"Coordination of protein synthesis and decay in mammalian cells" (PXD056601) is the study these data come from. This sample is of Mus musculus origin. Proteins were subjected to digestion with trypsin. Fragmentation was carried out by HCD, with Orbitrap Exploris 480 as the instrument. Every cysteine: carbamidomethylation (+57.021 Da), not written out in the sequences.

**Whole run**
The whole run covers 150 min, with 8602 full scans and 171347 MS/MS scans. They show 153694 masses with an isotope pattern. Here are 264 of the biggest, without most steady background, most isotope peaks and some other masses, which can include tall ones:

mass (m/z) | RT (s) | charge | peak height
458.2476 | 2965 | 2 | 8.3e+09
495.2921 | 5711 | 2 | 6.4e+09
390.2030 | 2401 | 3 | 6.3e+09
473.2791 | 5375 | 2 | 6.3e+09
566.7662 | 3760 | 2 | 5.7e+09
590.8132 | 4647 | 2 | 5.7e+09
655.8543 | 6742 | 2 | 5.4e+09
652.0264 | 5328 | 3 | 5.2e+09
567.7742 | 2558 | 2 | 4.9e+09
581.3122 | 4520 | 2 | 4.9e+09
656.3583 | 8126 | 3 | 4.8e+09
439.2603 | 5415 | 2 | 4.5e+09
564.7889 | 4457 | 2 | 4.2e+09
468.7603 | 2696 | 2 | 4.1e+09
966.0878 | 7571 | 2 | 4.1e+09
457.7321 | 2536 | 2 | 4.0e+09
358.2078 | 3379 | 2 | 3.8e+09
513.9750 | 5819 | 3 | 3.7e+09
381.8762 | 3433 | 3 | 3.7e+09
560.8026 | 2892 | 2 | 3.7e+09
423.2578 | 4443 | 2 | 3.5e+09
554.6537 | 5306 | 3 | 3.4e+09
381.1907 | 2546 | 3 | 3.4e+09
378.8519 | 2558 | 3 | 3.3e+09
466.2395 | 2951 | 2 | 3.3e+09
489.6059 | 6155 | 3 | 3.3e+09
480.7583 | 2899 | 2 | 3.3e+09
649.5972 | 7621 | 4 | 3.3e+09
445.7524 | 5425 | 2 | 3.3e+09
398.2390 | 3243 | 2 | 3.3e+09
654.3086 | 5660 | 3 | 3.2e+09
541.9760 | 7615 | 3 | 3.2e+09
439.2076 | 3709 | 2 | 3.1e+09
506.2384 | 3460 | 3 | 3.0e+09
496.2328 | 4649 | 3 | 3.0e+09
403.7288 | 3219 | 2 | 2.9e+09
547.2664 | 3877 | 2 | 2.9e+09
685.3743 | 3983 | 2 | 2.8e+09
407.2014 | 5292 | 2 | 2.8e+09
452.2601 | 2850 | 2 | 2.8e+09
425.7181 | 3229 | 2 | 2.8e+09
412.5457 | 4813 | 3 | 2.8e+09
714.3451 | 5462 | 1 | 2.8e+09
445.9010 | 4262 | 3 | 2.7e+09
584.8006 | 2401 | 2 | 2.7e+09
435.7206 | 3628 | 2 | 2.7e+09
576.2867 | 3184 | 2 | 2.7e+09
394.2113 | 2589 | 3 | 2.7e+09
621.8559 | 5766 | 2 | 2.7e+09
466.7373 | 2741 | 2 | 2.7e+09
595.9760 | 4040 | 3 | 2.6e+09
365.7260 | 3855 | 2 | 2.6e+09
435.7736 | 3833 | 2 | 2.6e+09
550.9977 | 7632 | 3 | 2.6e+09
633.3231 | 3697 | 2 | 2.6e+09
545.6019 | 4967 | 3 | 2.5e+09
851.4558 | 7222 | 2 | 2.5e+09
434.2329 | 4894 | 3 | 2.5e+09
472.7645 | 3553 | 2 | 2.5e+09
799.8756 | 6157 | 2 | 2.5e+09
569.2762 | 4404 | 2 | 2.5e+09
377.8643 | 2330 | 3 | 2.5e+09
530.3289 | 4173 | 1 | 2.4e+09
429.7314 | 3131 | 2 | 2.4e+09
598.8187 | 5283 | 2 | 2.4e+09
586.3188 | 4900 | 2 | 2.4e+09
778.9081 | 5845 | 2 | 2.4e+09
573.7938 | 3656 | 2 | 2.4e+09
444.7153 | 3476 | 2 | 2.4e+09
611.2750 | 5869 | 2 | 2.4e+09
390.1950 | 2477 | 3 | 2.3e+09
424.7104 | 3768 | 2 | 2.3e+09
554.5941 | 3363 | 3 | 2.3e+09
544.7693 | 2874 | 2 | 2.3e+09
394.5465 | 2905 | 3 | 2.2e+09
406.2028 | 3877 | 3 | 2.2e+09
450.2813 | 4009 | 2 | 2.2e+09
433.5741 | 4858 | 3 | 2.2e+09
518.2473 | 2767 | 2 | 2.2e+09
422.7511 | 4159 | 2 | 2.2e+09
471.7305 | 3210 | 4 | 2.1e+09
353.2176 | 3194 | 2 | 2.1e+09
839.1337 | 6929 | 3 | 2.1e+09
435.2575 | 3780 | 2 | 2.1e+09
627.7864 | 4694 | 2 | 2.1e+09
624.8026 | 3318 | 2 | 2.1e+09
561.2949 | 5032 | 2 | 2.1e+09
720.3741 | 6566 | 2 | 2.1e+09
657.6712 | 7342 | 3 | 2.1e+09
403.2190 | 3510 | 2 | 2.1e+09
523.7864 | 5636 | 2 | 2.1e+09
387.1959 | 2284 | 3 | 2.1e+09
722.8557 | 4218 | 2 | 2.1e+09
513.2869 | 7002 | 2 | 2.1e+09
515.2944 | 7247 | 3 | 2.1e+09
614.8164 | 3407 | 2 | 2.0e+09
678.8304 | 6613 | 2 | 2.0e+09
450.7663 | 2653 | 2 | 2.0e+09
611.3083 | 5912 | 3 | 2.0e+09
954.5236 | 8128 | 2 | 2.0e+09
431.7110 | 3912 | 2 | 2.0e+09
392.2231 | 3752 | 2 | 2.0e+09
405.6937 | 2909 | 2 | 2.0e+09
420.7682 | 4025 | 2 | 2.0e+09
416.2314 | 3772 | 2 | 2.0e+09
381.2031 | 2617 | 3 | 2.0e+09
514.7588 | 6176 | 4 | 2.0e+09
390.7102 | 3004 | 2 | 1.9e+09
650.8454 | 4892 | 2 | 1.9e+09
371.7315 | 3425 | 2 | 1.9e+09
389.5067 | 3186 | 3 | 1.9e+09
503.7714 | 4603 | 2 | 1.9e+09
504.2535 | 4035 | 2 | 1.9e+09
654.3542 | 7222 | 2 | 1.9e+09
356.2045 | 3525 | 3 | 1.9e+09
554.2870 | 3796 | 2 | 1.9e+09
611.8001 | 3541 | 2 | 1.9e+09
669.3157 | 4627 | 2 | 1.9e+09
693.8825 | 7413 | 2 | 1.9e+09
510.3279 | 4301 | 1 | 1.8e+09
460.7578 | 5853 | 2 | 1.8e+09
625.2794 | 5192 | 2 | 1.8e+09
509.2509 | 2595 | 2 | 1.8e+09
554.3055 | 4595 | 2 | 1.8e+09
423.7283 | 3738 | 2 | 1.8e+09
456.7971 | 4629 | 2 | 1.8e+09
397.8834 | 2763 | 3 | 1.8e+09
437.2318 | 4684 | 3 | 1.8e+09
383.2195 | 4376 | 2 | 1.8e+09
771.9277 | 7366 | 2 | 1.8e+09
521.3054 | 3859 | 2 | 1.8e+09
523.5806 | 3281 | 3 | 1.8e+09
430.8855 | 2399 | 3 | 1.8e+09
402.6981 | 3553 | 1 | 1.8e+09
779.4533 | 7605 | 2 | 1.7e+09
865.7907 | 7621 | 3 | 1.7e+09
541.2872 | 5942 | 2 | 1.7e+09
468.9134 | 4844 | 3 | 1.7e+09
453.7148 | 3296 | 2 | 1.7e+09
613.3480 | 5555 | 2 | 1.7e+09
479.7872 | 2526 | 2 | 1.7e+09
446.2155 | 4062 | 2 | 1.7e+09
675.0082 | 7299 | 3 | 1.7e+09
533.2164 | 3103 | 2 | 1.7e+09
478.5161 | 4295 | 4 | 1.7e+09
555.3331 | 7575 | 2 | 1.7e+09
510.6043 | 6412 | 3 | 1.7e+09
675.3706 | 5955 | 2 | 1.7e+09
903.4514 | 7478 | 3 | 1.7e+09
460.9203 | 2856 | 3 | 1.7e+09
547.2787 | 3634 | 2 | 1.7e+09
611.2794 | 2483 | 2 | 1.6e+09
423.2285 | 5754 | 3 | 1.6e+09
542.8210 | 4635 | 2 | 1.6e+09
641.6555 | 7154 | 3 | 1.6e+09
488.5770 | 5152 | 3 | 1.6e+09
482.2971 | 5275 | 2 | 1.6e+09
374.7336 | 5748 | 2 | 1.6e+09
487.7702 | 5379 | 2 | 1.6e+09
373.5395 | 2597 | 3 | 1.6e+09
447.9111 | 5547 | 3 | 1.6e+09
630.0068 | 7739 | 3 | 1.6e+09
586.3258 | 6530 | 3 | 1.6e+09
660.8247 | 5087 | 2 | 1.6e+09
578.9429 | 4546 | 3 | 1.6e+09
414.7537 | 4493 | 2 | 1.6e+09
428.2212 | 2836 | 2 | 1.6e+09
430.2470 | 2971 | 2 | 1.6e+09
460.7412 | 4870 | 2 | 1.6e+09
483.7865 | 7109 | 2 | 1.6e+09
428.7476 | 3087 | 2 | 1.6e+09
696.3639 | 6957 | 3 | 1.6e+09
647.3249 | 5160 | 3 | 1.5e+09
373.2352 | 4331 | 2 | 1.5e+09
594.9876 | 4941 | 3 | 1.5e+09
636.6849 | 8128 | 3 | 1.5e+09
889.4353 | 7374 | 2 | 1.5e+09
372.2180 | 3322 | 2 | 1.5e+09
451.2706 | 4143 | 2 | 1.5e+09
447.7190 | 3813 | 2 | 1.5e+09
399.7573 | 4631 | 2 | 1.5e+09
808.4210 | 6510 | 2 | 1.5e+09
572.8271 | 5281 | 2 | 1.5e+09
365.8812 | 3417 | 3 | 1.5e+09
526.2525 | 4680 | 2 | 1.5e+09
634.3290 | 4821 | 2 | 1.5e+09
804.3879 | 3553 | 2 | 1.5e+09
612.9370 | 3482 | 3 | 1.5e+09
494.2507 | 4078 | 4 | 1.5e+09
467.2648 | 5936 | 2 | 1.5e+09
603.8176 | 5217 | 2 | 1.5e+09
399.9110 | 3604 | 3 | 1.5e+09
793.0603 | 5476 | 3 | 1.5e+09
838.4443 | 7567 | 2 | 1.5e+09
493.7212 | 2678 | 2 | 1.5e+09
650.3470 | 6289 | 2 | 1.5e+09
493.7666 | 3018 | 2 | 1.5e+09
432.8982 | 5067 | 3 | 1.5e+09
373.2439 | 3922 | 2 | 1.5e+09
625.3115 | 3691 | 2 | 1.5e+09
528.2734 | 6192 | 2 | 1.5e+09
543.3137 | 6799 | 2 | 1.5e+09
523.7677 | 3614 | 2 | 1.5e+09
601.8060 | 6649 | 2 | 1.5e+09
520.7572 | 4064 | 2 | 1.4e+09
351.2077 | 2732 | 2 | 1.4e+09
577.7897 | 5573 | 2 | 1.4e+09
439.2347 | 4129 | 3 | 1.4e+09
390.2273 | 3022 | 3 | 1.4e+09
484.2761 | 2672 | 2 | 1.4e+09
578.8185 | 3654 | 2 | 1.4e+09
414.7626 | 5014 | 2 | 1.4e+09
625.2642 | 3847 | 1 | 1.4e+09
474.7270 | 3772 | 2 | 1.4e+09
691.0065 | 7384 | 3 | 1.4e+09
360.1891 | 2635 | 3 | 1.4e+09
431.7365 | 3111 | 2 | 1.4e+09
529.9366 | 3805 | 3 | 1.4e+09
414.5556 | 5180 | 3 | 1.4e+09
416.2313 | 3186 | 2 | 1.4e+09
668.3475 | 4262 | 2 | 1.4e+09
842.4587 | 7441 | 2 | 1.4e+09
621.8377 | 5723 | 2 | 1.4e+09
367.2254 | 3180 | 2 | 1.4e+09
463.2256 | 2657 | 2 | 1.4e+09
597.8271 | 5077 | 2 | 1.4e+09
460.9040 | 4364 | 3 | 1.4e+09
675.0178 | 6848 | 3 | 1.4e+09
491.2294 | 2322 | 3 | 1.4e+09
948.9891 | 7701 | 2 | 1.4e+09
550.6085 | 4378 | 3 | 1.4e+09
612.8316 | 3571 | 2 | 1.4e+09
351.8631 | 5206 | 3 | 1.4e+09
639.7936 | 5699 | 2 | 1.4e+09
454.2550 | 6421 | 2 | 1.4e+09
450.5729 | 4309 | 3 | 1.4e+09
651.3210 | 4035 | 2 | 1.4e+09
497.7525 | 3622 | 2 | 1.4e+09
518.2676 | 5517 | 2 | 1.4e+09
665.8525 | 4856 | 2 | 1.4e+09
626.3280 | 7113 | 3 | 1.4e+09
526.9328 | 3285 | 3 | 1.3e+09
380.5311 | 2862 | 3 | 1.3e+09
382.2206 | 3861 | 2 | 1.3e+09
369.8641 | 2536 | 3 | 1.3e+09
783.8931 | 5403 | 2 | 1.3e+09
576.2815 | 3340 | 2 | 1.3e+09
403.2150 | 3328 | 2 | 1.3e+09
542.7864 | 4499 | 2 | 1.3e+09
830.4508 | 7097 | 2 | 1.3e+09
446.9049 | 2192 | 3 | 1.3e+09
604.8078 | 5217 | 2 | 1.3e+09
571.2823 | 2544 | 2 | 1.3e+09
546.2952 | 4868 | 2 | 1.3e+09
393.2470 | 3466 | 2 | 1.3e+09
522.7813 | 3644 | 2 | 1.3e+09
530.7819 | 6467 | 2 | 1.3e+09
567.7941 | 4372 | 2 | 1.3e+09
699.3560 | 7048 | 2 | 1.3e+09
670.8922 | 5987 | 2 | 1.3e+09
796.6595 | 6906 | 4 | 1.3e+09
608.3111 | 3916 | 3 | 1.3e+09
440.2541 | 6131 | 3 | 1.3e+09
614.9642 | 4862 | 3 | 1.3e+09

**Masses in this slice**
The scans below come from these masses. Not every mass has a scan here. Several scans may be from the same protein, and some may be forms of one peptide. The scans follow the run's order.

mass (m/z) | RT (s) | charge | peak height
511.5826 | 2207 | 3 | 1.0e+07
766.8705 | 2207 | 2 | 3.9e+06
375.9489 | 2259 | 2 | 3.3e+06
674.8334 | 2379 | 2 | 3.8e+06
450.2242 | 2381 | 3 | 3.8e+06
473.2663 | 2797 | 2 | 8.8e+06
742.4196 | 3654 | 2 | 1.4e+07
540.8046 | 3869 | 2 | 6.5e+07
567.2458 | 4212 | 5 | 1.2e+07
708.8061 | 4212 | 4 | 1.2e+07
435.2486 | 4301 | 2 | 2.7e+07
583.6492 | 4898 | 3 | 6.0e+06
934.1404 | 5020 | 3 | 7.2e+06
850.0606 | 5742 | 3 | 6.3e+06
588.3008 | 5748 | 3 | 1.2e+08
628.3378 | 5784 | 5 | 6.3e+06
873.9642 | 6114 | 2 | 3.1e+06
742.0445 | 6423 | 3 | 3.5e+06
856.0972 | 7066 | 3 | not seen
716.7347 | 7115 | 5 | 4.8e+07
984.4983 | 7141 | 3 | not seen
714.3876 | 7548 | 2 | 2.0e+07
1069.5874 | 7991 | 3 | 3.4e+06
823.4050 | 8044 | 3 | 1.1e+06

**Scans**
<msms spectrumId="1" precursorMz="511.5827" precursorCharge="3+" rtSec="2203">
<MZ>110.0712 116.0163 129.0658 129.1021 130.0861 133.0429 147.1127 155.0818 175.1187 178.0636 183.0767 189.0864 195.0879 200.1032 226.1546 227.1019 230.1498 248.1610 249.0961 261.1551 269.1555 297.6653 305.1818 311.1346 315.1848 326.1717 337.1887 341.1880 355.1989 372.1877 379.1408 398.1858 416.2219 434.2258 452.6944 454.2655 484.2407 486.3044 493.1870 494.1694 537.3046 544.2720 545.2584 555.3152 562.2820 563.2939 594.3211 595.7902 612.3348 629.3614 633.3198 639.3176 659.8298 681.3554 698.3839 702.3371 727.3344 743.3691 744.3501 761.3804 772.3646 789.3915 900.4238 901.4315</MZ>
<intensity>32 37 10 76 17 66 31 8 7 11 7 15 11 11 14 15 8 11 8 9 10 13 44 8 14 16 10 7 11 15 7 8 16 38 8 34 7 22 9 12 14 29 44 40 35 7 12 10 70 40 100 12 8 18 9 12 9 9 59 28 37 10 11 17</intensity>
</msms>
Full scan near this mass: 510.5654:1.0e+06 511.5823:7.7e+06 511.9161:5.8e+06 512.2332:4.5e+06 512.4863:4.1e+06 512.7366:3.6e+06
Matched peaks:
147.1127  y1
248.1610  y2
305.1818  y3
434.2258  y4
562.2820  y5
633.3198  y6
761.3804  y7
226.1546  b2
355.1989  b3
454.2655  b4
555.3152  b5
612.3348  b6
772.3646  b7
900.4238  b8
129.1021  y1-H2O
130.0861  y1-NH3
230.1498  y2-H2O
544.2720  y5-H2O
545.2584  y5-NH3
743.3691  y7-H2O
744.3501  y7-NH3
372.1877  y7-H2O^2
452.6944  y8-NH3^2
337.1887  b3-H2O
537.3046  b5-H2O
269.1555  b5-H2O^2
594.3211  b6-H2O
297.6653  b6-H2O^2
200.1032  int(QA)
227.1019  int(PE)
326.1717  int(PEV)
484.2407  int(PEVTG)
133.0429  imm(C(cam))
ID: KPEVTGCQAQEGTK
Posterior probability: 99%
From: Processing of 1, ribonuclease P/MRP family, (S. cerevisiae) (Pop1, Q8K205)

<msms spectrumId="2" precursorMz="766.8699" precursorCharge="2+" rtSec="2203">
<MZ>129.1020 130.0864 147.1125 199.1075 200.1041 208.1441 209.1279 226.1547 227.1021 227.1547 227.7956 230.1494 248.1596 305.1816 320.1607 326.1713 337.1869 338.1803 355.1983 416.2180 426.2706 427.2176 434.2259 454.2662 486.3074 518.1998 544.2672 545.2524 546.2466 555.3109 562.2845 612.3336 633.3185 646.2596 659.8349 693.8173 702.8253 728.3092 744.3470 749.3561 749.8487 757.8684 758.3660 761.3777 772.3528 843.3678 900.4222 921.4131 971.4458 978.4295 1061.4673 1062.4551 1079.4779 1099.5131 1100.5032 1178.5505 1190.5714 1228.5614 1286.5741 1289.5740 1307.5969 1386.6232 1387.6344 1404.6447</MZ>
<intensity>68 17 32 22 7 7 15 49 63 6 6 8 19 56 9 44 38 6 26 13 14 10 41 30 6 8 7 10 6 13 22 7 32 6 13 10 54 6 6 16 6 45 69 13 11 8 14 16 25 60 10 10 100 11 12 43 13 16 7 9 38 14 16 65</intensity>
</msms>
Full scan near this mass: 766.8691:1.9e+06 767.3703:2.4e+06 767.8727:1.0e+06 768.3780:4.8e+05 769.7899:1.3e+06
Same neutral mass as scan 1, in a different charge state and at about the same time. The peaks in common include scan 1's b8, y1, y2, y3, y4, y5, y6 and y7.
Matched peaks:
147.1125  y1
248.1596  y2
305.1816  y3
434.2259  y4
562.2845  y5
633.3185  y6
761.3777  y7
921.4131  y8
978.4295  y9
1079.4779  y10
1178.5505  y11
1307.5969  y12
1404.6447  y13
702.8253  y13^2
226.1547  b2
355.1983  b3
454.2662  b4
555.3109  b5
612.3336  b6
900.4222  b8
1099.5131  b10
1228.5614  b11
1386.6232  b13
693.8173  b13^2
129.1020  y1-H2O
130.0864  y1-NH3
230.1494  y2-H2O
416.2180  y4-H2O
544.2672  y5-H2O
545.2524  y5-NH3
744.3470  y7-NH3
1061.4673  y10-H2O
1062.4551  y10-NH3
1289.5740  y12-H2O
208.1441  b2-H2O
209.1279  b2-NH3
337.1869  b3-H2O
426.2706  a4
757.8684  parent-H2O^2
758.3660  parent-NH3^2
199.1075  int(PE-CO)
200.1041  int(QA)
227.1021  int(PE)
326.1713  int(PEV)
427.2176  int(PEVT)
1387.6344  b13+i
ID: KPEVTGCQAQEGTK
Posterior probability: 99%
From: Processing of 1, ribonuclease P/MRP family, (S. cerevisiae) (Pop1, Q8K205)

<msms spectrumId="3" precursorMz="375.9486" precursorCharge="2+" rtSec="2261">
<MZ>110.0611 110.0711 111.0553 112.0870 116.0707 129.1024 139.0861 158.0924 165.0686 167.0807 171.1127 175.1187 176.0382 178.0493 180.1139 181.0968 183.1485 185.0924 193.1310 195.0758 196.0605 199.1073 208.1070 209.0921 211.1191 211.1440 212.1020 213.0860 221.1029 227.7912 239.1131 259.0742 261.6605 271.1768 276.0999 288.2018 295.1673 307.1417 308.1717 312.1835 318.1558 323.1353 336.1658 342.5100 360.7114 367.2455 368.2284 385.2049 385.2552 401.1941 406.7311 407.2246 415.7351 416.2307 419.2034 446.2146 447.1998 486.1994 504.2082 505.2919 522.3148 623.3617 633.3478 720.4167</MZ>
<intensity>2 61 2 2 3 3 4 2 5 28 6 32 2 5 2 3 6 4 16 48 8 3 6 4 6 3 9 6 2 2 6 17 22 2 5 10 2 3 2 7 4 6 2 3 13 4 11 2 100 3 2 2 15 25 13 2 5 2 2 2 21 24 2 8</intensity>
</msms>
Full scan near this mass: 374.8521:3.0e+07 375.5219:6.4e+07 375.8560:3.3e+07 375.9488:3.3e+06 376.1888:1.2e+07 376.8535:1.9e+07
Matched peaks: nothing assigned
ID: not identified

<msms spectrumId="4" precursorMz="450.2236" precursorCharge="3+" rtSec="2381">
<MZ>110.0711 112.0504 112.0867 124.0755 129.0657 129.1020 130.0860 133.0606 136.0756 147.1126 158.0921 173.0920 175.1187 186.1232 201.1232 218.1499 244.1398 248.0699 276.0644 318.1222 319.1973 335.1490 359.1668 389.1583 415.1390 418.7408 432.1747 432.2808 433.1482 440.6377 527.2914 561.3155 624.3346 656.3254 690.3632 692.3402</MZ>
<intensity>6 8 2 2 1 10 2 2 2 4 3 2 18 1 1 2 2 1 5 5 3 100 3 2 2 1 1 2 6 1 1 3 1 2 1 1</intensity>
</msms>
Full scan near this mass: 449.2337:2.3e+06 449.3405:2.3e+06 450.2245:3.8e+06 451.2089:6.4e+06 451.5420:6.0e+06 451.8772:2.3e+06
Matched peaks:
147.1126  y1
218.1499  y2
319.1973  y3
432.2808  y4
690.3632  y6
186.1232  b2
129.1020  y1-H2O
130.0860  y1-NH3
201.1232  y2-NH3
ID: GKEQESEELTAK
Posterior probability: 90%
From: Kinetochore protein Spc25 (Spc25, Q3UA16)

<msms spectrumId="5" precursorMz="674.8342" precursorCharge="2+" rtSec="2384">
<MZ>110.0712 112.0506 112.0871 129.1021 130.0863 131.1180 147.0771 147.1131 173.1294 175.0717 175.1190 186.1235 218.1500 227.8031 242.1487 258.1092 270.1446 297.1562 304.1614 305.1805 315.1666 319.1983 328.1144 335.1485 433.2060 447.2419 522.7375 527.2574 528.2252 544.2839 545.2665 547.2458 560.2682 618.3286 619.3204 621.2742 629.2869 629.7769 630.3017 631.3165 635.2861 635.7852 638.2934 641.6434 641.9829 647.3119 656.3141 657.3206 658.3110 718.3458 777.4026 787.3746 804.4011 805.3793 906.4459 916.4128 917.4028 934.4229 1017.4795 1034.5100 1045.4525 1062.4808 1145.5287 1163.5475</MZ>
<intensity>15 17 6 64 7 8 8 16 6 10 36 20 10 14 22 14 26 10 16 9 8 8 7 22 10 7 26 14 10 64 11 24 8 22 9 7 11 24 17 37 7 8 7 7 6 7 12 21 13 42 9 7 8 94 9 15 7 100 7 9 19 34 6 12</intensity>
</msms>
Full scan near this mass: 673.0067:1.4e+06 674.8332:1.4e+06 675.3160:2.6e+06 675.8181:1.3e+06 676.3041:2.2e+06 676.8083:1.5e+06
Same neutral mass as scan 4, in a different charge state and at about the same time. Shared peaks include that scan's b2, y1, y2 and y3.
Matched peaks:
147.1131  y1
218.1500  y2
319.1983  y3
777.4026  y7
906.4459  y8
1034.5100  y9
1163.5475  y10
186.1235  b2
315.1666  b3
129.1021  y1-H2O
130.0863  y1-NH3
1017.4795  y9-NH3
1145.5287  y10-H2O
297.1562  b3-H2O
ID: GKEQESEELTAK
Posterior probability: 90%
From: Kinetochore protein Spc25 (Spc25, Q3UA16)
Probably co-isolated: SSLQESSSPGQSR/2 at m/z 675.32, with b2 175.0717, y1 175.1190, y5 544.2839, y6 631.3165, y7 718.3458, y8 805.3793, y9 934.4229, y10 1062.4808

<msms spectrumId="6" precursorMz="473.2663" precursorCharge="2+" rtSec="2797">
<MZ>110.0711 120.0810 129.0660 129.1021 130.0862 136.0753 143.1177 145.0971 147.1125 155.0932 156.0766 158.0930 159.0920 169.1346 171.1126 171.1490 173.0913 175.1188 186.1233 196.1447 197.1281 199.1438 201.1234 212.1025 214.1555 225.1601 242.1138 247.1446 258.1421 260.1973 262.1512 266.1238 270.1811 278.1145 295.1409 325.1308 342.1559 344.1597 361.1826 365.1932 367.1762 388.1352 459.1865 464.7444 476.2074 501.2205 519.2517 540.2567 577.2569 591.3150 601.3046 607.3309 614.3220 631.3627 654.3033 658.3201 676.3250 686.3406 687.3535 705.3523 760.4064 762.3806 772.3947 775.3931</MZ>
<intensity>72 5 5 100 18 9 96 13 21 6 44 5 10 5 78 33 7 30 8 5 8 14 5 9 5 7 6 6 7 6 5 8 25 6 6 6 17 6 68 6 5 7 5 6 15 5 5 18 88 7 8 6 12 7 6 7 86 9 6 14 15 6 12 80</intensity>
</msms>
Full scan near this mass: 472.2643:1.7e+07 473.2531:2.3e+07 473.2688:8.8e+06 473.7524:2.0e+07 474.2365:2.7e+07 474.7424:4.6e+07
Matched peaks:
147.1125  y1
260.1973  y2
631.3627  y5
760.4064  y6
186.1233  b2
686.3406  b6
129.1021  y1-H2O
130.0862  y1-NH3
464.7444  parent-NH3^2
ID: GKEEELLK
Posterior probability: 90%
From: Processing of 1, ribonuclease P/MRP family, (S. cerevisiae) (Pop1, Q8K205)
Probably co-isolated: AVVVTDGER/2 at m/z 473.25, with b2 171.1126, y1 175.1188, b3 270.1811, y3 361.1826, y4 476.2074, y5 577.2569, y6 676.3250, y7 775.3931

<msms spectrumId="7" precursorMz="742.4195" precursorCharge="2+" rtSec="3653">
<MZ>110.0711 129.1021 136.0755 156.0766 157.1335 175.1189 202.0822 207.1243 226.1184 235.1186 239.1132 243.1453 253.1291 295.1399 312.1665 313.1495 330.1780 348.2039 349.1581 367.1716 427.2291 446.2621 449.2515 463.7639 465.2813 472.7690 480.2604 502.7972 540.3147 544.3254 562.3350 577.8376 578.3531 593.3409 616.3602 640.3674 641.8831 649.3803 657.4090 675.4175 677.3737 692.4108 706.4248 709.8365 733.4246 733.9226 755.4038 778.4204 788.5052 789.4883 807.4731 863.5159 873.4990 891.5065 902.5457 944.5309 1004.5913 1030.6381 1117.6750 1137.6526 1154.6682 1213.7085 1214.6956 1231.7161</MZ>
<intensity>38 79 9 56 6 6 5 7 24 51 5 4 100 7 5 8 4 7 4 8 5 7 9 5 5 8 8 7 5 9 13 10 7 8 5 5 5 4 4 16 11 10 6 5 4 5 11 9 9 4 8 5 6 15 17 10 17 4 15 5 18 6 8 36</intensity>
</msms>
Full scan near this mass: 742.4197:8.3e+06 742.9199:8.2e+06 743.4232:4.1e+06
Matched peaks:
156.0766  y1
253.1291  y2
367.1716  y3
480.2604  y4
593.3409  y5
706.4248  y6
807.4731  y7
944.5309  y8
472.7690  y8^2
1154.6682  y10
577.8376  y10^2
641.8831  y11^2
202.0822  b2
330.1780  b3
427.2291  b4
540.3147  b5
677.3737  b6
778.4204  b7
891.5065  b8
1004.5913  b9
502.7972  b9^2
1117.6750  b10
1231.7161  b11
616.3602  b11^2
235.1186  y2-H2O
463.7639  y8-H2O^2
312.1665  b3-H2O
313.1495  b3-NH3
873.4990  b8-H2O
1213.7085  b11-H2O
1214.6956  b11-NH3
649.3803  a6
863.5159  a8
733.4246  parent-H2O^2
239.1132  int(HT)
243.1453  int(NK)
348.2039  int(PIH)
449.2515  int(PIHT)
465.2813  int(IHTI)
562.3350  int(PIHTI)
675.4175  int(PIHTII)
110.0711  imm(H)
733.9226  parent-H2O^2+i
ID: SNKPIHTIILNPH
Posterior probability: 99%
From: Calcium/calmodulin-dependent protein kinase type II subunit delta (Camk2d, Q6PHZ2)

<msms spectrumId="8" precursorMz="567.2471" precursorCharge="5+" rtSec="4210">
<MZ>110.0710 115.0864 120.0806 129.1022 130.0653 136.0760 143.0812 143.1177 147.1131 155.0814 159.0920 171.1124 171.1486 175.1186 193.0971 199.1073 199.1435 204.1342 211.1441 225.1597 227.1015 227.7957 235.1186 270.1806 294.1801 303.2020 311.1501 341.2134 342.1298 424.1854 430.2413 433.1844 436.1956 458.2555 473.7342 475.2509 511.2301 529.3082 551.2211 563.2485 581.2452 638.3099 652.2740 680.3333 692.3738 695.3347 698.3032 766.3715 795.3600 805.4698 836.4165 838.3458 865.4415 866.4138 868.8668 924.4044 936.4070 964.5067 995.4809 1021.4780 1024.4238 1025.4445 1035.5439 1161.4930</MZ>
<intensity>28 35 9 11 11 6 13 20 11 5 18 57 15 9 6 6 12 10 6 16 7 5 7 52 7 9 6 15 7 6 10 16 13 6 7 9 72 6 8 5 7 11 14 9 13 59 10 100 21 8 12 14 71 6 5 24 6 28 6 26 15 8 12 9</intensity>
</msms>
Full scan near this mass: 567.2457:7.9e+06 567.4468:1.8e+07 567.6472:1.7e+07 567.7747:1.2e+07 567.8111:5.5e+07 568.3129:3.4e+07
Matched peaks:
175.1186  y1
436.1956  y3
551.2211  y4
652.2740  y5
838.3458  y6
1024.4238  y7
1161.4930  y8
581.2452  y8^2
698.3032  y10^2
143.0812  b2
868.8668  y13-H2O^2
458.2555  b5-H2O
115.0864  a2
110.0710  imm(H)
159.0920  imm(W)
ID: AAPVHTGEEDAEETPHHWWTDTCR
Posterior probability: 90%
From: Processing of 1, ribonuclease P/MRP family, (S. cerevisiae) (Pop1, Q8K205)

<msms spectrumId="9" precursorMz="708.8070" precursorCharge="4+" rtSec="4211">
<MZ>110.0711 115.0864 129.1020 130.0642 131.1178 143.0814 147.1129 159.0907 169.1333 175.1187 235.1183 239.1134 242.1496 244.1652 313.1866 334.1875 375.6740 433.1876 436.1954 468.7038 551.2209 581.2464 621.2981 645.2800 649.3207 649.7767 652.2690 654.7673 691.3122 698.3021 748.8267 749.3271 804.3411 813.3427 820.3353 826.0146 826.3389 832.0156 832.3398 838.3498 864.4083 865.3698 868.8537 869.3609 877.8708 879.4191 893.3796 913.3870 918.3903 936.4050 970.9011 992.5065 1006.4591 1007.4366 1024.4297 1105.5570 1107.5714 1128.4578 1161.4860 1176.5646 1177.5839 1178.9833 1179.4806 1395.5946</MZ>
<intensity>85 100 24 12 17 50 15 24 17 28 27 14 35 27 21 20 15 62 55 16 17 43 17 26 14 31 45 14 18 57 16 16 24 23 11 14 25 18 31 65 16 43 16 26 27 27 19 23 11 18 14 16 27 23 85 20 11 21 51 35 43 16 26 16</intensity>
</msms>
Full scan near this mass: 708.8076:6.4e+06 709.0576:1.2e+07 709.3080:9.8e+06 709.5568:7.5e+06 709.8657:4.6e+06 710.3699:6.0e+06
Same neutral mass as scan 8, in a different charge state and at about the same time. Recurring here: scan 8's y3, y4, y5, y6, y7, y8, y8^2 and y10^2.
Matched peaks:
175.1187  y1
436.1954  y3
551.2209  y4
652.2690  y5
838.3498  y6
1024.4297  y7
1161.4860  y8
581.2464  y8^2
649.7767  y9^2
1395.5946  y10
698.3021  y10^2
748.8267  y11^2
813.3427  y12^2
877.8708  y13^2
913.3870  y14^2
970.9011  y15^2
1128.4578  y18^2
1178.9833  y19^2
832.0156  y20^3
143.0814  b2
1007.4366  b10
820.3353  y6-H2O
804.3411  y12-H2O^2
869.3609  y13-NH3^2
115.0864  a2
235.1183  int(PH)
239.1134  int(HT)
334.1875  int(PVH)
621.2981  int(PVHTGE)
110.0711  imm(H)
159.0907  imm(W)
749.3271  y11^2+i
1179.4806  y19^2+i
ID: AAPVHTGEEDAEETPHHWWTDTCR
Posterior probability: 99%
From: Processing of 1, ribonuclease P/MRP family, (S. cerevisiae) (Pop1, Q8K205)

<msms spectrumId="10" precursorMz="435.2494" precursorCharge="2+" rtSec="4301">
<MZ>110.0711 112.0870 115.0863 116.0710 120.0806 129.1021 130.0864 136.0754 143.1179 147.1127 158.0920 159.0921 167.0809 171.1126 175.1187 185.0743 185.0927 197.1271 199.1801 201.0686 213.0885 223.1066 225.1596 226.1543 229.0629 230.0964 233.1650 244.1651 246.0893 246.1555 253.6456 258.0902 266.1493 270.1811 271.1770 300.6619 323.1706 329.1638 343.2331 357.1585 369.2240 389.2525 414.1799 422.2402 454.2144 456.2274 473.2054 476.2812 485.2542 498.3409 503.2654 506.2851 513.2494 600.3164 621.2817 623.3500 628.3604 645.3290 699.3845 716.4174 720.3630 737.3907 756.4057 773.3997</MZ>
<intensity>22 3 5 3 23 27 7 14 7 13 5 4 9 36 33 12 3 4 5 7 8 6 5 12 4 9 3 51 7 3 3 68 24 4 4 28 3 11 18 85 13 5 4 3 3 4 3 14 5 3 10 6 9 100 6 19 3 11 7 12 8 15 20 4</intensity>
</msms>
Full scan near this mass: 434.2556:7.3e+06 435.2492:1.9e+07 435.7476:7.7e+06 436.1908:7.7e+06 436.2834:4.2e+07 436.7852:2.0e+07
Matched peaks:
147.1127  y1
244.1651  y2
343.2331  y3
503.2654  y4
600.3164  y5
300.6619  y5^2
699.3845  y6
756.4057  y7
171.1126  b2
270.1811  b3
129.1021  y1-H2O
130.0864  y1-NH3
226.1543  y2-H2O
485.2542  y4-H2O
143.1179  a2
357.1585  int(VPC)
414.1799  int(GVPC)
454.2144  int(PCVP)
456.2274  int(VPCV)
ID: LGVPCVPK
Posterior probability: 99%
From: Processing of 1, ribonuclease P/MRP family, (S. cerevisiae) (Pop1, Q8K205)

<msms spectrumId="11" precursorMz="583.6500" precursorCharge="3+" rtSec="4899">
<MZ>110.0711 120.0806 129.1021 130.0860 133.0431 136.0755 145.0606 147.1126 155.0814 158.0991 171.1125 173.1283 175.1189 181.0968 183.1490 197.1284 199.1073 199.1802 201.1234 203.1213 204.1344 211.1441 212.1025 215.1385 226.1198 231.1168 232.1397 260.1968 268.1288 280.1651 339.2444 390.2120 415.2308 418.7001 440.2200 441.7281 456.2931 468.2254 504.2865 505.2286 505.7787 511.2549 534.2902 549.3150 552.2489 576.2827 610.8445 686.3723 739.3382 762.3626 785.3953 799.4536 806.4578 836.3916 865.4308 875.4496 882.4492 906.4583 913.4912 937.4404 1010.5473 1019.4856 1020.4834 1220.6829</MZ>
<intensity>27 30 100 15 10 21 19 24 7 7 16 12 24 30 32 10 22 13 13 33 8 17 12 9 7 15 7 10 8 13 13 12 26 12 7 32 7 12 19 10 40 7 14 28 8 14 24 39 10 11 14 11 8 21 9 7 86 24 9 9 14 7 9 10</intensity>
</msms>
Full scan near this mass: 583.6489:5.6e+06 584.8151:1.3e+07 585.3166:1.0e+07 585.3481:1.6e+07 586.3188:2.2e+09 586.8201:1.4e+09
Matched peaks:
147.1126  y1
204.1344  y2
415.2308  y4
785.3953  y7
882.4492  y8
441.7281  y8^2
1010.5473  y9
505.7787  y9^2
1220.6829  y11
610.8445  y11^2
145.0606  b2
129.1021  y1-H2O
130.0860  y1-NH3
865.4308  y8-NH3
511.2549  b6-H2O
468.2254  int(PPCI)
133.0431  imm(C(cam))
ID: SGSPTVPIKPPCIPNGK
Posterior probability: 99%
From: Calcium/calmodulin-dependent protein kinase type II subunit delta (Camk2d, Q6PHZ2)

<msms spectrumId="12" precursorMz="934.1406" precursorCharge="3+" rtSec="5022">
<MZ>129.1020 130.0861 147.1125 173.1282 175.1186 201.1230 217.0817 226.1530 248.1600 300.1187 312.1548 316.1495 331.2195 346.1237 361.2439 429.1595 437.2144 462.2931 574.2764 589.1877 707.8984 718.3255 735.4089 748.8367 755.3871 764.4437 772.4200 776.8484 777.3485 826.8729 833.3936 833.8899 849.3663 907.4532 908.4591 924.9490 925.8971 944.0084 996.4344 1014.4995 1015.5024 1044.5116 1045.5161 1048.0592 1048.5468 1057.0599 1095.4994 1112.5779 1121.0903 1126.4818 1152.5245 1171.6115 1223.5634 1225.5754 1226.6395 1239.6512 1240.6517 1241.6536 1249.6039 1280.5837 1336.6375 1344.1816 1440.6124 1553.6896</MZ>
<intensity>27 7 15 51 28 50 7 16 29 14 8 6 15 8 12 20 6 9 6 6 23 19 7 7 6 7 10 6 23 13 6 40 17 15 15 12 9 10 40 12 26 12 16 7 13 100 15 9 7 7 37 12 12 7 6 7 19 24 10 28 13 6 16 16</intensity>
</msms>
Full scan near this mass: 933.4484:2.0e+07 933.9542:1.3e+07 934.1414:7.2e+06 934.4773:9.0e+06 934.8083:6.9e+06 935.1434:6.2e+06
Matched peaks:
175.1186  y1
331.2195  y2
707.8984  y13^2
764.4437  y14^2
944.0084  y17^2
1057.0599  y19^2
1121.0903  y20^2
1171.6115  y21^2
1344.1816  y24^2
201.1230  b2
1048.0592  y19-H2O^2
1048.5468  y19-NH3^2
1112.5779  y20-NH3^2
312.1548  b3-H2O
1126.4818  b10-H2O
173.1282  a2
346.1237  int(SEE)
ID: ISEETQPETEELPPVAHGVPITDRR
Posterior probability: 90%
From: Protein IMPACT (Impact, O55091)
Probably co-isolated: TVIGCSGFHGDCLTLTK/2 at m/z 933.45, with y1 147.1125, y2 248.1600, y3 361.2439, y4 462.2931, y6 735.4089, y8 907.4532, y9 1044.5116

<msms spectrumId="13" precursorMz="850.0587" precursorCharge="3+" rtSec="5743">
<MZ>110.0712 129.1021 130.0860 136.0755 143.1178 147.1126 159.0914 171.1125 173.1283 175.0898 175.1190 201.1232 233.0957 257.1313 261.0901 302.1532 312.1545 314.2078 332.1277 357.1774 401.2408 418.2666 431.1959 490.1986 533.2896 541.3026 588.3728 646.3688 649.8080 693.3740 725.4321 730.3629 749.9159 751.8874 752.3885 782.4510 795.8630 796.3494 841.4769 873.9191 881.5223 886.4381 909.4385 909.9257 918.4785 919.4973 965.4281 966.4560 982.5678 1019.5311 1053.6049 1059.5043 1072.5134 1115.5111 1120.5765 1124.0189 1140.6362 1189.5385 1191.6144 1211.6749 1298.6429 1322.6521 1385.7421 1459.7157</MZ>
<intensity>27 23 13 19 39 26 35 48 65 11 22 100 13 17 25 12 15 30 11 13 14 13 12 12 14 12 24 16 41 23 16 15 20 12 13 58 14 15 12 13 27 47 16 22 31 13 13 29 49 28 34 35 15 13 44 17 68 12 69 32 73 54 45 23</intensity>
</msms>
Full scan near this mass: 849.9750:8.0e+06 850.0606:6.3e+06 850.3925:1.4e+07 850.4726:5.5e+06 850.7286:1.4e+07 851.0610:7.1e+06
Matched peaks:
175.1190  y1
533.2896  y4
646.3688  y5
918.4785  y8
1019.5311  y9
1120.5765  y10
1191.6144  y11
1322.6521  y12
1459.7157  y13
730.3629  y13^2
873.9191  y16^2
909.4385  y17^2
966.4560  y18^2
1059.5043  y19^2
1124.0189  y20^2
1189.5385  y21^2
171.1125  b2
302.1532  b3
431.1959  b4
1115.5111  y20-NH3^2
143.1178  a2
332.1277  int(AME)
110.0712  imm(H)
159.0914  imm(W)
ID: VAMEWNASEAHMATTGSQLCVVR
Posterior probability: 99%
From: Processing of 1, ribonuclease P/MRP family, (S. cerevisiae) (Pop1, Q8K205)
Probably co-isolated: SLLSSASATVGHGLTAVK/2 at m/z 849.97, with y1 147.1126, b2 201.1232, b3 314.2078, b4 401.2408, y4 418.2666, y6 588.3728, y7 725.4321, y8 782.4510, y9 881.5223, y10 982.5678, y11 1053.6049, y12 1140.6362, y13 1211.6749, y15 1385.7421

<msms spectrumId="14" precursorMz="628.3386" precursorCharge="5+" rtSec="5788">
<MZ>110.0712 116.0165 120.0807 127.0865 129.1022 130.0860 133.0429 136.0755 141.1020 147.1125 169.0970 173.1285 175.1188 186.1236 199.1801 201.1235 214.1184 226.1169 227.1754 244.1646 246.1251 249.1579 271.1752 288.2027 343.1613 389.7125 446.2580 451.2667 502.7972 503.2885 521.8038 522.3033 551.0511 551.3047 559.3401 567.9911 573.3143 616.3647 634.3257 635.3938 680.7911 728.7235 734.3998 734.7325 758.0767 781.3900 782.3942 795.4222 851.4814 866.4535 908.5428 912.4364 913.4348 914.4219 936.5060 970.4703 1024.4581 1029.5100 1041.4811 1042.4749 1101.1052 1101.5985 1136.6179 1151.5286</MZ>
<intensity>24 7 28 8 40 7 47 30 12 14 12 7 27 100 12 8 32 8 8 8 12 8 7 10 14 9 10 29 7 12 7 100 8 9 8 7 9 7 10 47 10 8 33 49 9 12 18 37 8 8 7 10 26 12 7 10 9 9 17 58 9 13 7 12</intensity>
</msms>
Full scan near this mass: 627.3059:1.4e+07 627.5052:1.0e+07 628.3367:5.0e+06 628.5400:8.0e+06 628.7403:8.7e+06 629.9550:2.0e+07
Matched peaks:
175.1188  y1
288.2027  y2
451.2667  y3
522.3033  y4
635.3938  y5
795.4222  y6
866.4535  y7
214.1184  b4^2
389.7125  b7^2
446.2580  b8^2
502.7972  b9^2
559.3401  b10^2
616.3647  b11^2
851.4814  b15^2
567.9911  b15^3
1101.1052  b20^2
734.3998  b20^3
1136.6179  b21^2
758.0767  b21^3
271.1752  y2-NH3
199.1801  int(II-CO)
227.1754  int(II)
110.0712  imm(H)
133.0429  imm(C(cam))
136.0755  imm(Y)
734.7325  b20^3+i
1101.5985  b20^2+i
ID: SNKPIHTIILNPHVHLVGDDAACIAYIR
Posterior probability: 99%
From: Calcium/calmodulin-dependent protein kinase type II subunit delta (Camk2d, Q6PHZ2)

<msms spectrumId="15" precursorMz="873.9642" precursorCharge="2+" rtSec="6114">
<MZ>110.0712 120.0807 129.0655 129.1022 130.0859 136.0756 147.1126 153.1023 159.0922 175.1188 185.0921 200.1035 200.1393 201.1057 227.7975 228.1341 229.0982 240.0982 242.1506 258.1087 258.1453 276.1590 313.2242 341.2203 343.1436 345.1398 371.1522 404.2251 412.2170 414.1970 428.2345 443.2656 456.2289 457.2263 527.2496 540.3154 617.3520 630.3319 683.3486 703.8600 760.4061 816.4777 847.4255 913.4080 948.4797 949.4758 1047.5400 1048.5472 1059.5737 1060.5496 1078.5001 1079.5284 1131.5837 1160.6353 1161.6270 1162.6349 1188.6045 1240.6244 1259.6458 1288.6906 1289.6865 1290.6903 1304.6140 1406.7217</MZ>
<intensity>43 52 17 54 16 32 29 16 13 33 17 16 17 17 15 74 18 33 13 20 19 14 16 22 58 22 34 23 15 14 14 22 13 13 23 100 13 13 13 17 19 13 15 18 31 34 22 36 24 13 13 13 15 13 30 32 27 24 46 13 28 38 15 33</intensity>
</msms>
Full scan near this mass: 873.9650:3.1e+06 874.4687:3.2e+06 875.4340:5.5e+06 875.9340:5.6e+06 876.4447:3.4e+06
Matched peaks:
147.1126  y1
276.1590  y2
617.3520  y5
816.4777  y7
1059.5737  y9
1188.6045  y10
1259.6458  y11
630.3319  y11^2
1406.7217  y12
703.8600  y12^2
760.4061  y13^2
129.0655  b2
228.1341  b3
341.2203  b4
129.1022  y1-H2O
130.0859  y1-NH3
258.1453  y2-H2O
200.1393  a3
313.2242  a4
120.0807  imm(F)
ID: AGVLFAEDQAKDLLEK
Posterior probability: 99%
From: Processing of 1, ribonuclease P/MRP family, (S. cerevisiae) (Pop1, Q8K205)

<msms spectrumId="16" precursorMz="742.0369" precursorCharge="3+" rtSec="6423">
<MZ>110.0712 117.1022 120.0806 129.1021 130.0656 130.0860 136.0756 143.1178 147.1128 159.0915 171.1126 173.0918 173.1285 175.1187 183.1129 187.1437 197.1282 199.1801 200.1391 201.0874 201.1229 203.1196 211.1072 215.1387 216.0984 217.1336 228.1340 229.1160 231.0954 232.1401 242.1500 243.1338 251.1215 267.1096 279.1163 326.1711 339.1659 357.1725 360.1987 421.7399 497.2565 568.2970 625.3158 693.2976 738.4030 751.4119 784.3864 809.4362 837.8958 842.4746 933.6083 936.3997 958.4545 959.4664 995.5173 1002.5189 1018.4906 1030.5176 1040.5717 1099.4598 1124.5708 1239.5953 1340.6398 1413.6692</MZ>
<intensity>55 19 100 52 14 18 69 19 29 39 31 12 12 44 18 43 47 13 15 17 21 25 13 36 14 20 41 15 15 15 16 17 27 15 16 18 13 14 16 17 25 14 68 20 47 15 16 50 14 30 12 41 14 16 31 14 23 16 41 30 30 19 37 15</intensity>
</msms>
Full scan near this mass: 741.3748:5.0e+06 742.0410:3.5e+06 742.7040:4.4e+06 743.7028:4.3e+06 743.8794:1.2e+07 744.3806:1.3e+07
Matched peaks:
175.1187  y1
232.1401  y2
360.1987  y3
497.2565  y4
568.2970  y5
625.3158  y6
738.4030  y7
809.4362  y8
995.5173  y9
1124.5708  y10
1239.5953  y11
1340.6398  y12
784.3864  y15^2
215.1387  b2
197.1282  b2-H2O
326.1711  b3-H2O
187.1437  a2
228.1340  int(GAV)
242.1500  int(LGA)
110.0712  imm(H)
159.0915  imm(W)
ID: LTEAELGAVTDEWALGAHQGR
Posterior probability: 99%
From: Coiled-coil domain-containing protein 117 (Ccdc117, Q6PB51)

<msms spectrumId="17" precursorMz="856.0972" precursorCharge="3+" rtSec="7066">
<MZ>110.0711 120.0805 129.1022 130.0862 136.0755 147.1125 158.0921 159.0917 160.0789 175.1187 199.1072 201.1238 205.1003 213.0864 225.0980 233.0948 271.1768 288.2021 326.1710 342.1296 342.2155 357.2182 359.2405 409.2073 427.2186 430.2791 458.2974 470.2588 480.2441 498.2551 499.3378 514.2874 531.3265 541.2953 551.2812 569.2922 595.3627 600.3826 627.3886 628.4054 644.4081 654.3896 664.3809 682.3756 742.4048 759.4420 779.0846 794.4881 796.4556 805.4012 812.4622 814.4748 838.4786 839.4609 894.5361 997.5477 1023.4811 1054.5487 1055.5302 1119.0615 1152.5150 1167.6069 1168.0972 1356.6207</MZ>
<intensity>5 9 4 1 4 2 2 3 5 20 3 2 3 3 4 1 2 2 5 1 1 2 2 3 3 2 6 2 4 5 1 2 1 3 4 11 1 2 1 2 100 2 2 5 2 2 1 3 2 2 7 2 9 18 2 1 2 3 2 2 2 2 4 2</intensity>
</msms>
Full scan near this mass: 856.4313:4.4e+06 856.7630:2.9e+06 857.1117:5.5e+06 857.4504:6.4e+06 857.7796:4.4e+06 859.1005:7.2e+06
Matched peaks:
147.1125  y1
458.2974  y4
595.3627  y5
894.5361  y7
1054.5487  y17^2
1119.0615  y18^2
1167.6069  y19^2
233.0948  b2
129.1022  y1-H2O
130.0862  y1-NH3
205.1003  a2
110.0711  imm(H)
159.0917  imm(W)
ID: MTPEDASEDRQLWIWLHPTLK
Posterior probability: 90%
From: Processing of 1, ribonuclease P/MRP family, (S. cerevisiae) (Pop1, Q8K205)

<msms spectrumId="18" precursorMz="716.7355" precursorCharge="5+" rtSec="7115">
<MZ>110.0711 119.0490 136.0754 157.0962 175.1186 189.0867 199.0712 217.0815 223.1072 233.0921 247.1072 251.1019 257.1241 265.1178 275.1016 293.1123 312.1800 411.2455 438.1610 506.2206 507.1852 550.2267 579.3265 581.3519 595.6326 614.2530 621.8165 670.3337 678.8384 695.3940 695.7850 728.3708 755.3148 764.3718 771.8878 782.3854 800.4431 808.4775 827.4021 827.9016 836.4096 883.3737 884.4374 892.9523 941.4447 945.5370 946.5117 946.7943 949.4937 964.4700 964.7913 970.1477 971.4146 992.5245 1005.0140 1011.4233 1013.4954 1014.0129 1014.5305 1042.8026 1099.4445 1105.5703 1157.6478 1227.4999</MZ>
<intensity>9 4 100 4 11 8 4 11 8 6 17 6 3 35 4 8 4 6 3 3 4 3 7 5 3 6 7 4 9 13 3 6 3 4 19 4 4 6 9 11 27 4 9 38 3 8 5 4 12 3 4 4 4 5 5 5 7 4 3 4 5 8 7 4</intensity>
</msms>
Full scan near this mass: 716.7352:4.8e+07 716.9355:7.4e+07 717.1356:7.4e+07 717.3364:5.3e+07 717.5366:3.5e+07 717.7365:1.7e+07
Matched peaks:
175.1186  y1
312.1800  y2
411.2455  y3
581.3519  y5
695.3940  y6
808.4775  y7
945.5370  y8
1105.5703  y9
621.8165  y10^2
678.8384  y11^2
728.3708  y12^2
771.8878  y13^2
836.4096  y14^2
892.9523  y15^2
595.6326  y15^3
949.4937  y16^2
884.4374  y22^3
970.1477  y25^3
293.1123  b2
827.4021  y14-H2O^2
827.9016  y14-NH3^2
1005.0140  y17-NH3^2
275.1016  b2-H2O
438.1610  b3-H2O
265.1178  a2
189.0867  int(SE-CO)
199.0712  int(SE-H2O)
217.0815  int(SE)
223.1072  int(YS-CO)
233.0921  int(YS-H2O)
251.1019  int(YS)
257.1241  int(QQ)
110.0711  imm(H)
136.0754  imm(Y)
ID: EYYSEADASHCIQQILESVNHCHLNGIVHR
Posterior probability: 99%
From: Calcium/calmodulin-dependent protein kinase type II subunit delta (Camk2d, Q6PHZ2)
Probably co-isolated: SPPHIYSPIPFLGHAIAFGK/3 at m/z 717.06, with b7 782.3854, y8 800.4431, b9 992.5245, y11 1157.6478

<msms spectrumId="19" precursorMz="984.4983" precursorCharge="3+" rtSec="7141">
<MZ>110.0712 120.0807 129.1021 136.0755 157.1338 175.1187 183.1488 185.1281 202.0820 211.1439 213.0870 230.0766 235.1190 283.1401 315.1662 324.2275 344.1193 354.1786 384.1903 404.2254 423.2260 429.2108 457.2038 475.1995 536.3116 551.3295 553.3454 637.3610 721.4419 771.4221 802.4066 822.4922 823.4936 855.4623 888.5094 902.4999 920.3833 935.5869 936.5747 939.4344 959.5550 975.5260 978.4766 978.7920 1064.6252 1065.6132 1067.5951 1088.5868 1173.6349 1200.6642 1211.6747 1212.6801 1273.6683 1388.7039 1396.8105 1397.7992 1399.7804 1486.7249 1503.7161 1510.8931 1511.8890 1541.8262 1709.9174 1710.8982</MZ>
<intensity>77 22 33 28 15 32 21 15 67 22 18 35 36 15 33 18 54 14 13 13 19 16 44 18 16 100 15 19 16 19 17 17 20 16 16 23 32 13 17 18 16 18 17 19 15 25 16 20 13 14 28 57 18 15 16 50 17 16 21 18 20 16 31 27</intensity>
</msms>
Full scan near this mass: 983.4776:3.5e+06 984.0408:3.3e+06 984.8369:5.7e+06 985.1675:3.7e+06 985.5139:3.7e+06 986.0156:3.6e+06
Matched peaks:
888.5094  y9
959.5550  y10
1541.8262  y15
771.4221  y15^2
1709.9174  y17
855.4623  y17^2
1067.5951  y21^2
1173.6349  y23^2
202.0820  b2
315.1662  b3
475.1995  b4
129.1021  y1-H2O
ID: SNICMPDPLLTPAPEDIQAGLAGDKISK
Posterior probability: 90%
From: Processing of 1, ribonuclease P/MRP family, (S. cerevisiae) (Pop1, Q8K205)

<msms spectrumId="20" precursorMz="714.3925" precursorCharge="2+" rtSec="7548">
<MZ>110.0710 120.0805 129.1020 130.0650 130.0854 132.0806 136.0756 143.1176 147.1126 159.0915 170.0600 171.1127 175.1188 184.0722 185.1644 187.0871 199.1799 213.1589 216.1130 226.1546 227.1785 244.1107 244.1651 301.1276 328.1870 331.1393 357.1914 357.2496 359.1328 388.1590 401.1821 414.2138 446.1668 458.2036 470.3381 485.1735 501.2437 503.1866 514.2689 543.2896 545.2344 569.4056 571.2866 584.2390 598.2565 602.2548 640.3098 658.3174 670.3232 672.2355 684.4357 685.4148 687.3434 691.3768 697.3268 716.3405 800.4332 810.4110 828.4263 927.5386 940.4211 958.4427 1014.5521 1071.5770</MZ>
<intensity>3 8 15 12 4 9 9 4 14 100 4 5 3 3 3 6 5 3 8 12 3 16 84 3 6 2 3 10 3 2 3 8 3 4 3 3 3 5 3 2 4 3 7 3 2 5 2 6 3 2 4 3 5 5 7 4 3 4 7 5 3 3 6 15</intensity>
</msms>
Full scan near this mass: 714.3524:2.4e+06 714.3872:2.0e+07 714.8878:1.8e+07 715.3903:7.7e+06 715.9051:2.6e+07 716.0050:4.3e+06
Matched peaks:
147.1126  y1
244.1651  y2
357.2496  y3
470.3381  y4
569.4056  y5
684.4357  y6
927.5386  y8
1014.5521  y9
1071.5770  y10
171.1127  b2
357.1914  b3
414.2138  b4
501.2437  b5
958.4427  b9
129.1020  y1-H2O
130.0854  y1-NH3
226.1546  y2-H2O
940.4211  b9-H2O
143.1176  a2
185.1644  int(VL-CO)
213.1589  int(VL)
301.1276  int(GWG)
328.1870  int(DVL)
331.1393  int(WGS)
359.1328  int(GWD)
388.1590  int(GWGS)
401.1821  int(WDV)
446.1668  int(SGWD)
458.2036  int(GWDV)
514.2689  int(WDVL)
159.0915  imm(W)
ID: LGWGSGWDVLIPK
Posterior probability: 90%
From: Processing of 1, ribonuclease P/MRP family, (S. cerevisiae) (Pop1, Q8K205)

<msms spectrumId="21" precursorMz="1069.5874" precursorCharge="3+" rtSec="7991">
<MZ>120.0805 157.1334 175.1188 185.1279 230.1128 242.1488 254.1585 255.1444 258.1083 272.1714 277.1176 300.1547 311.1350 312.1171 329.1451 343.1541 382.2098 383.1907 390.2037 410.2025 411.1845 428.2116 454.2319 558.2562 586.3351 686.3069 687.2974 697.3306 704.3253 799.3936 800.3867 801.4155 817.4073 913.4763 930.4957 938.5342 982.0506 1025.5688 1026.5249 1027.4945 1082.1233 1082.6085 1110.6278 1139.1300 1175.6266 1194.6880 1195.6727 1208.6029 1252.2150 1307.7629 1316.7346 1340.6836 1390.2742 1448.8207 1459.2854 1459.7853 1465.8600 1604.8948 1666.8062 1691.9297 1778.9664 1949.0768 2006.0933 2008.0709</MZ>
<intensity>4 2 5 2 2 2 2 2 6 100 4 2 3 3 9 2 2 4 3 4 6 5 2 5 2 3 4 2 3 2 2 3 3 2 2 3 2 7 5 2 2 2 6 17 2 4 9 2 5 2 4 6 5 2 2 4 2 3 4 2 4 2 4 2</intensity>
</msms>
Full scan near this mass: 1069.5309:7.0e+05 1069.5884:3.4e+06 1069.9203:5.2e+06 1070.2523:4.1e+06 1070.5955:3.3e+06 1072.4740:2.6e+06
Matched peaks:
175.1188  y1
272.1714  y2
1465.8600  y14
938.5342  y18^2
982.0506  y19^2
1025.5688  y20^2
1110.6278  y22^2
1139.1300  y23^2
1195.6727  y24^2
1252.2150  y25^2
1316.7346  y26^2
1390.2742  y27^2
258.1083  b2
329.1451  b3
428.2116  b4
704.3253  b6
817.4073  b7
930.4957  b8
254.1585  y2-H2O
255.1444  y2-NH3
1448.8207  y14-NH3
311.1350  b3-H2O
312.1171  b3-NH3
410.2025  b4-H2O
411.1845  b4-NH3
558.2562  b5-NH3
686.3069  b6-H2O
687.2974  b6-NH3
799.3936  b7-H2O
800.3867  b7-NH3
1026.5249  b10-H2O
1459.2854  b29-H2O^2
1459.7853  b29-NH3^2
230.1128  a2
277.1176  int(FE)
300.1547  int(EAV)
390.2037  int(FEL)
120.0805  imm(F)
ID: QEAVFELLGGISSPAEIPAGTILGLTVRDPR
Posterior probability: 99%
From: Processing of 1, ribonuclease P/MRP family, (S. cerevisiae) (Pop1, Q8K205)

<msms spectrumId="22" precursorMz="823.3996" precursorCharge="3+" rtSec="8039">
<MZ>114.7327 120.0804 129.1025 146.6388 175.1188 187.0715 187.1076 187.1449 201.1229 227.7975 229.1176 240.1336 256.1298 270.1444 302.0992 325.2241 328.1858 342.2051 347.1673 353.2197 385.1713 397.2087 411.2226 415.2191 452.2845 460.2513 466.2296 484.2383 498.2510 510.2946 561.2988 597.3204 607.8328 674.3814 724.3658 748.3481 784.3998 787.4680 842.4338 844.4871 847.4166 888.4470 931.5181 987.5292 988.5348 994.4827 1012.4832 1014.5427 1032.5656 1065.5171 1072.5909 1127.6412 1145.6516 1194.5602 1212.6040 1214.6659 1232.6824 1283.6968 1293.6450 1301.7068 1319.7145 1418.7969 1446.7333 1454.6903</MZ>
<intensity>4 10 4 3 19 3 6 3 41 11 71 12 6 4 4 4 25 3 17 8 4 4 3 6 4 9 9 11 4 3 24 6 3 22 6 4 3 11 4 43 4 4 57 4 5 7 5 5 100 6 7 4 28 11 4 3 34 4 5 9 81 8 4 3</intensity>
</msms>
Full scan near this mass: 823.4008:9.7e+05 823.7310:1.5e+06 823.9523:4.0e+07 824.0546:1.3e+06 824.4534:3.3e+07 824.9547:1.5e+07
Matched peaks:
175.1188  y1
1012.4832  y8
1212.6040  y10
1454.6903  y12
784.3998  y13^2
994.4827  y8-H2O
988.5348  y17-H2O^2
120.0804  imm(F)
ID: [Acetyl]-MGEDELALLNQSINEFGDKFR
Posterior probability: 90%
From: Kinetochore protein Spc25 (Spc25, Q3UA16)
Probably co-isolated: DLVSSLTSGLLTIGDR/2 at m/z 823.95, with b2 229.1176, b3 328.1858, y3 347.1673, b4 415.2191, y4 460.2513, y5 561.2988, y6 674.3814, y7 787.4680, y8 844.4871, y9 931.5181, y10 1032.5656, y11 1145.6516, y12 1232.6824, y13 1319.7145

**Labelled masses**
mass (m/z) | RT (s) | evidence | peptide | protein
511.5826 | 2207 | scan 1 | KPEVTGCQAQEGTK | Pop1
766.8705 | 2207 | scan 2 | KPEVTGCQAQEGTK | Pop1
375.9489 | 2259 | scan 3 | unknown | -
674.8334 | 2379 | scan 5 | GKEQESEELTAK | Spc25
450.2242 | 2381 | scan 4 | GKEQESEELTAK | Spc25
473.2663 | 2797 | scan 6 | GKEEELLK | Pop1
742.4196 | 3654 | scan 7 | SNKPIHTIILNPH | Camk2d
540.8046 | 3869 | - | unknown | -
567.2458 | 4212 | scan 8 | AAPVHTGEEDAEETPHHWWTDTCR | Pop1
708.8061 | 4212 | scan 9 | AAPVHTGEEDAEETPHHWWTDTCR | Pop1
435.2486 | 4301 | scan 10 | LGVPCVPK | Pop1
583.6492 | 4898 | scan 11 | SGSPTVPIKPPCIPNGK | Camk2d
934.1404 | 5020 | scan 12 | ISEETQPETEELPPVAHGVPITDRR | Impact
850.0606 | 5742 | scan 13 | VAMEWNASEAHMATTGSQLCVVR | Pop1
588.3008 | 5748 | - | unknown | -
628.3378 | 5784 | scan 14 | SNKPIHTIILNPHVHLVGDDAACIAYIR | Camk2d
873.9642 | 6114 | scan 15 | AGVLFAEDQAKDLLEK | Pop1
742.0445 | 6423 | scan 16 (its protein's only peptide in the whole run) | LTEAELGAVTDEWALGAHQGR | Ccdc117 (rests on one peptide)
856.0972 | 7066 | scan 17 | MTPEDASEDRQLWIWLHPTLK | Pop1
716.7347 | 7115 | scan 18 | EYYSEADASHCIQQILESVNHCHLNGIVHR | Camk2d
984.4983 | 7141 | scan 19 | SNICMPDPLLTPAPEDIQAGLAGDKISK | Pop1
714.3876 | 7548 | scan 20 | LGWGSGWDVLIPK | Pop1
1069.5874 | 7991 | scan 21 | QEAVFELLGGISSPAEIPAGTILGLTVRDPR | Pop1
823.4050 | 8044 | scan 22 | [Acetyl]-MGEDELALLNQSINEFGDKFR | Spc25

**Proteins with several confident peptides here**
- Scans 1, 2, 6, 8, 9, 10, 13, 15, 17, 19, 20 and 21: 10 peptides of Processing of 1, ribonuclease P/MRP family, (S. cerevisiae) (Pop1, Q8K205). These scans cover residues 257-264, 316-336, 355-382, 449-472, 483-513, 642-654, 698-713, 771-778 and 796-832 of its 1045 residues.
- Scans 4, 5 and 22: 2 peptides of Kinetochore protein Spc25 (Spc25, Q3UA16). These scans cover residues 1-21 and 93-104 of its 226 residues.
- Scans 7, 11, 14 and 18: 4 peptides of Calcium/calmodulin-dependent protein kinase type II subunit delta (Camk2d, Q6PHZ2). These scans cover residues 106-135, 406-433 and 470-486 of its 499 residues.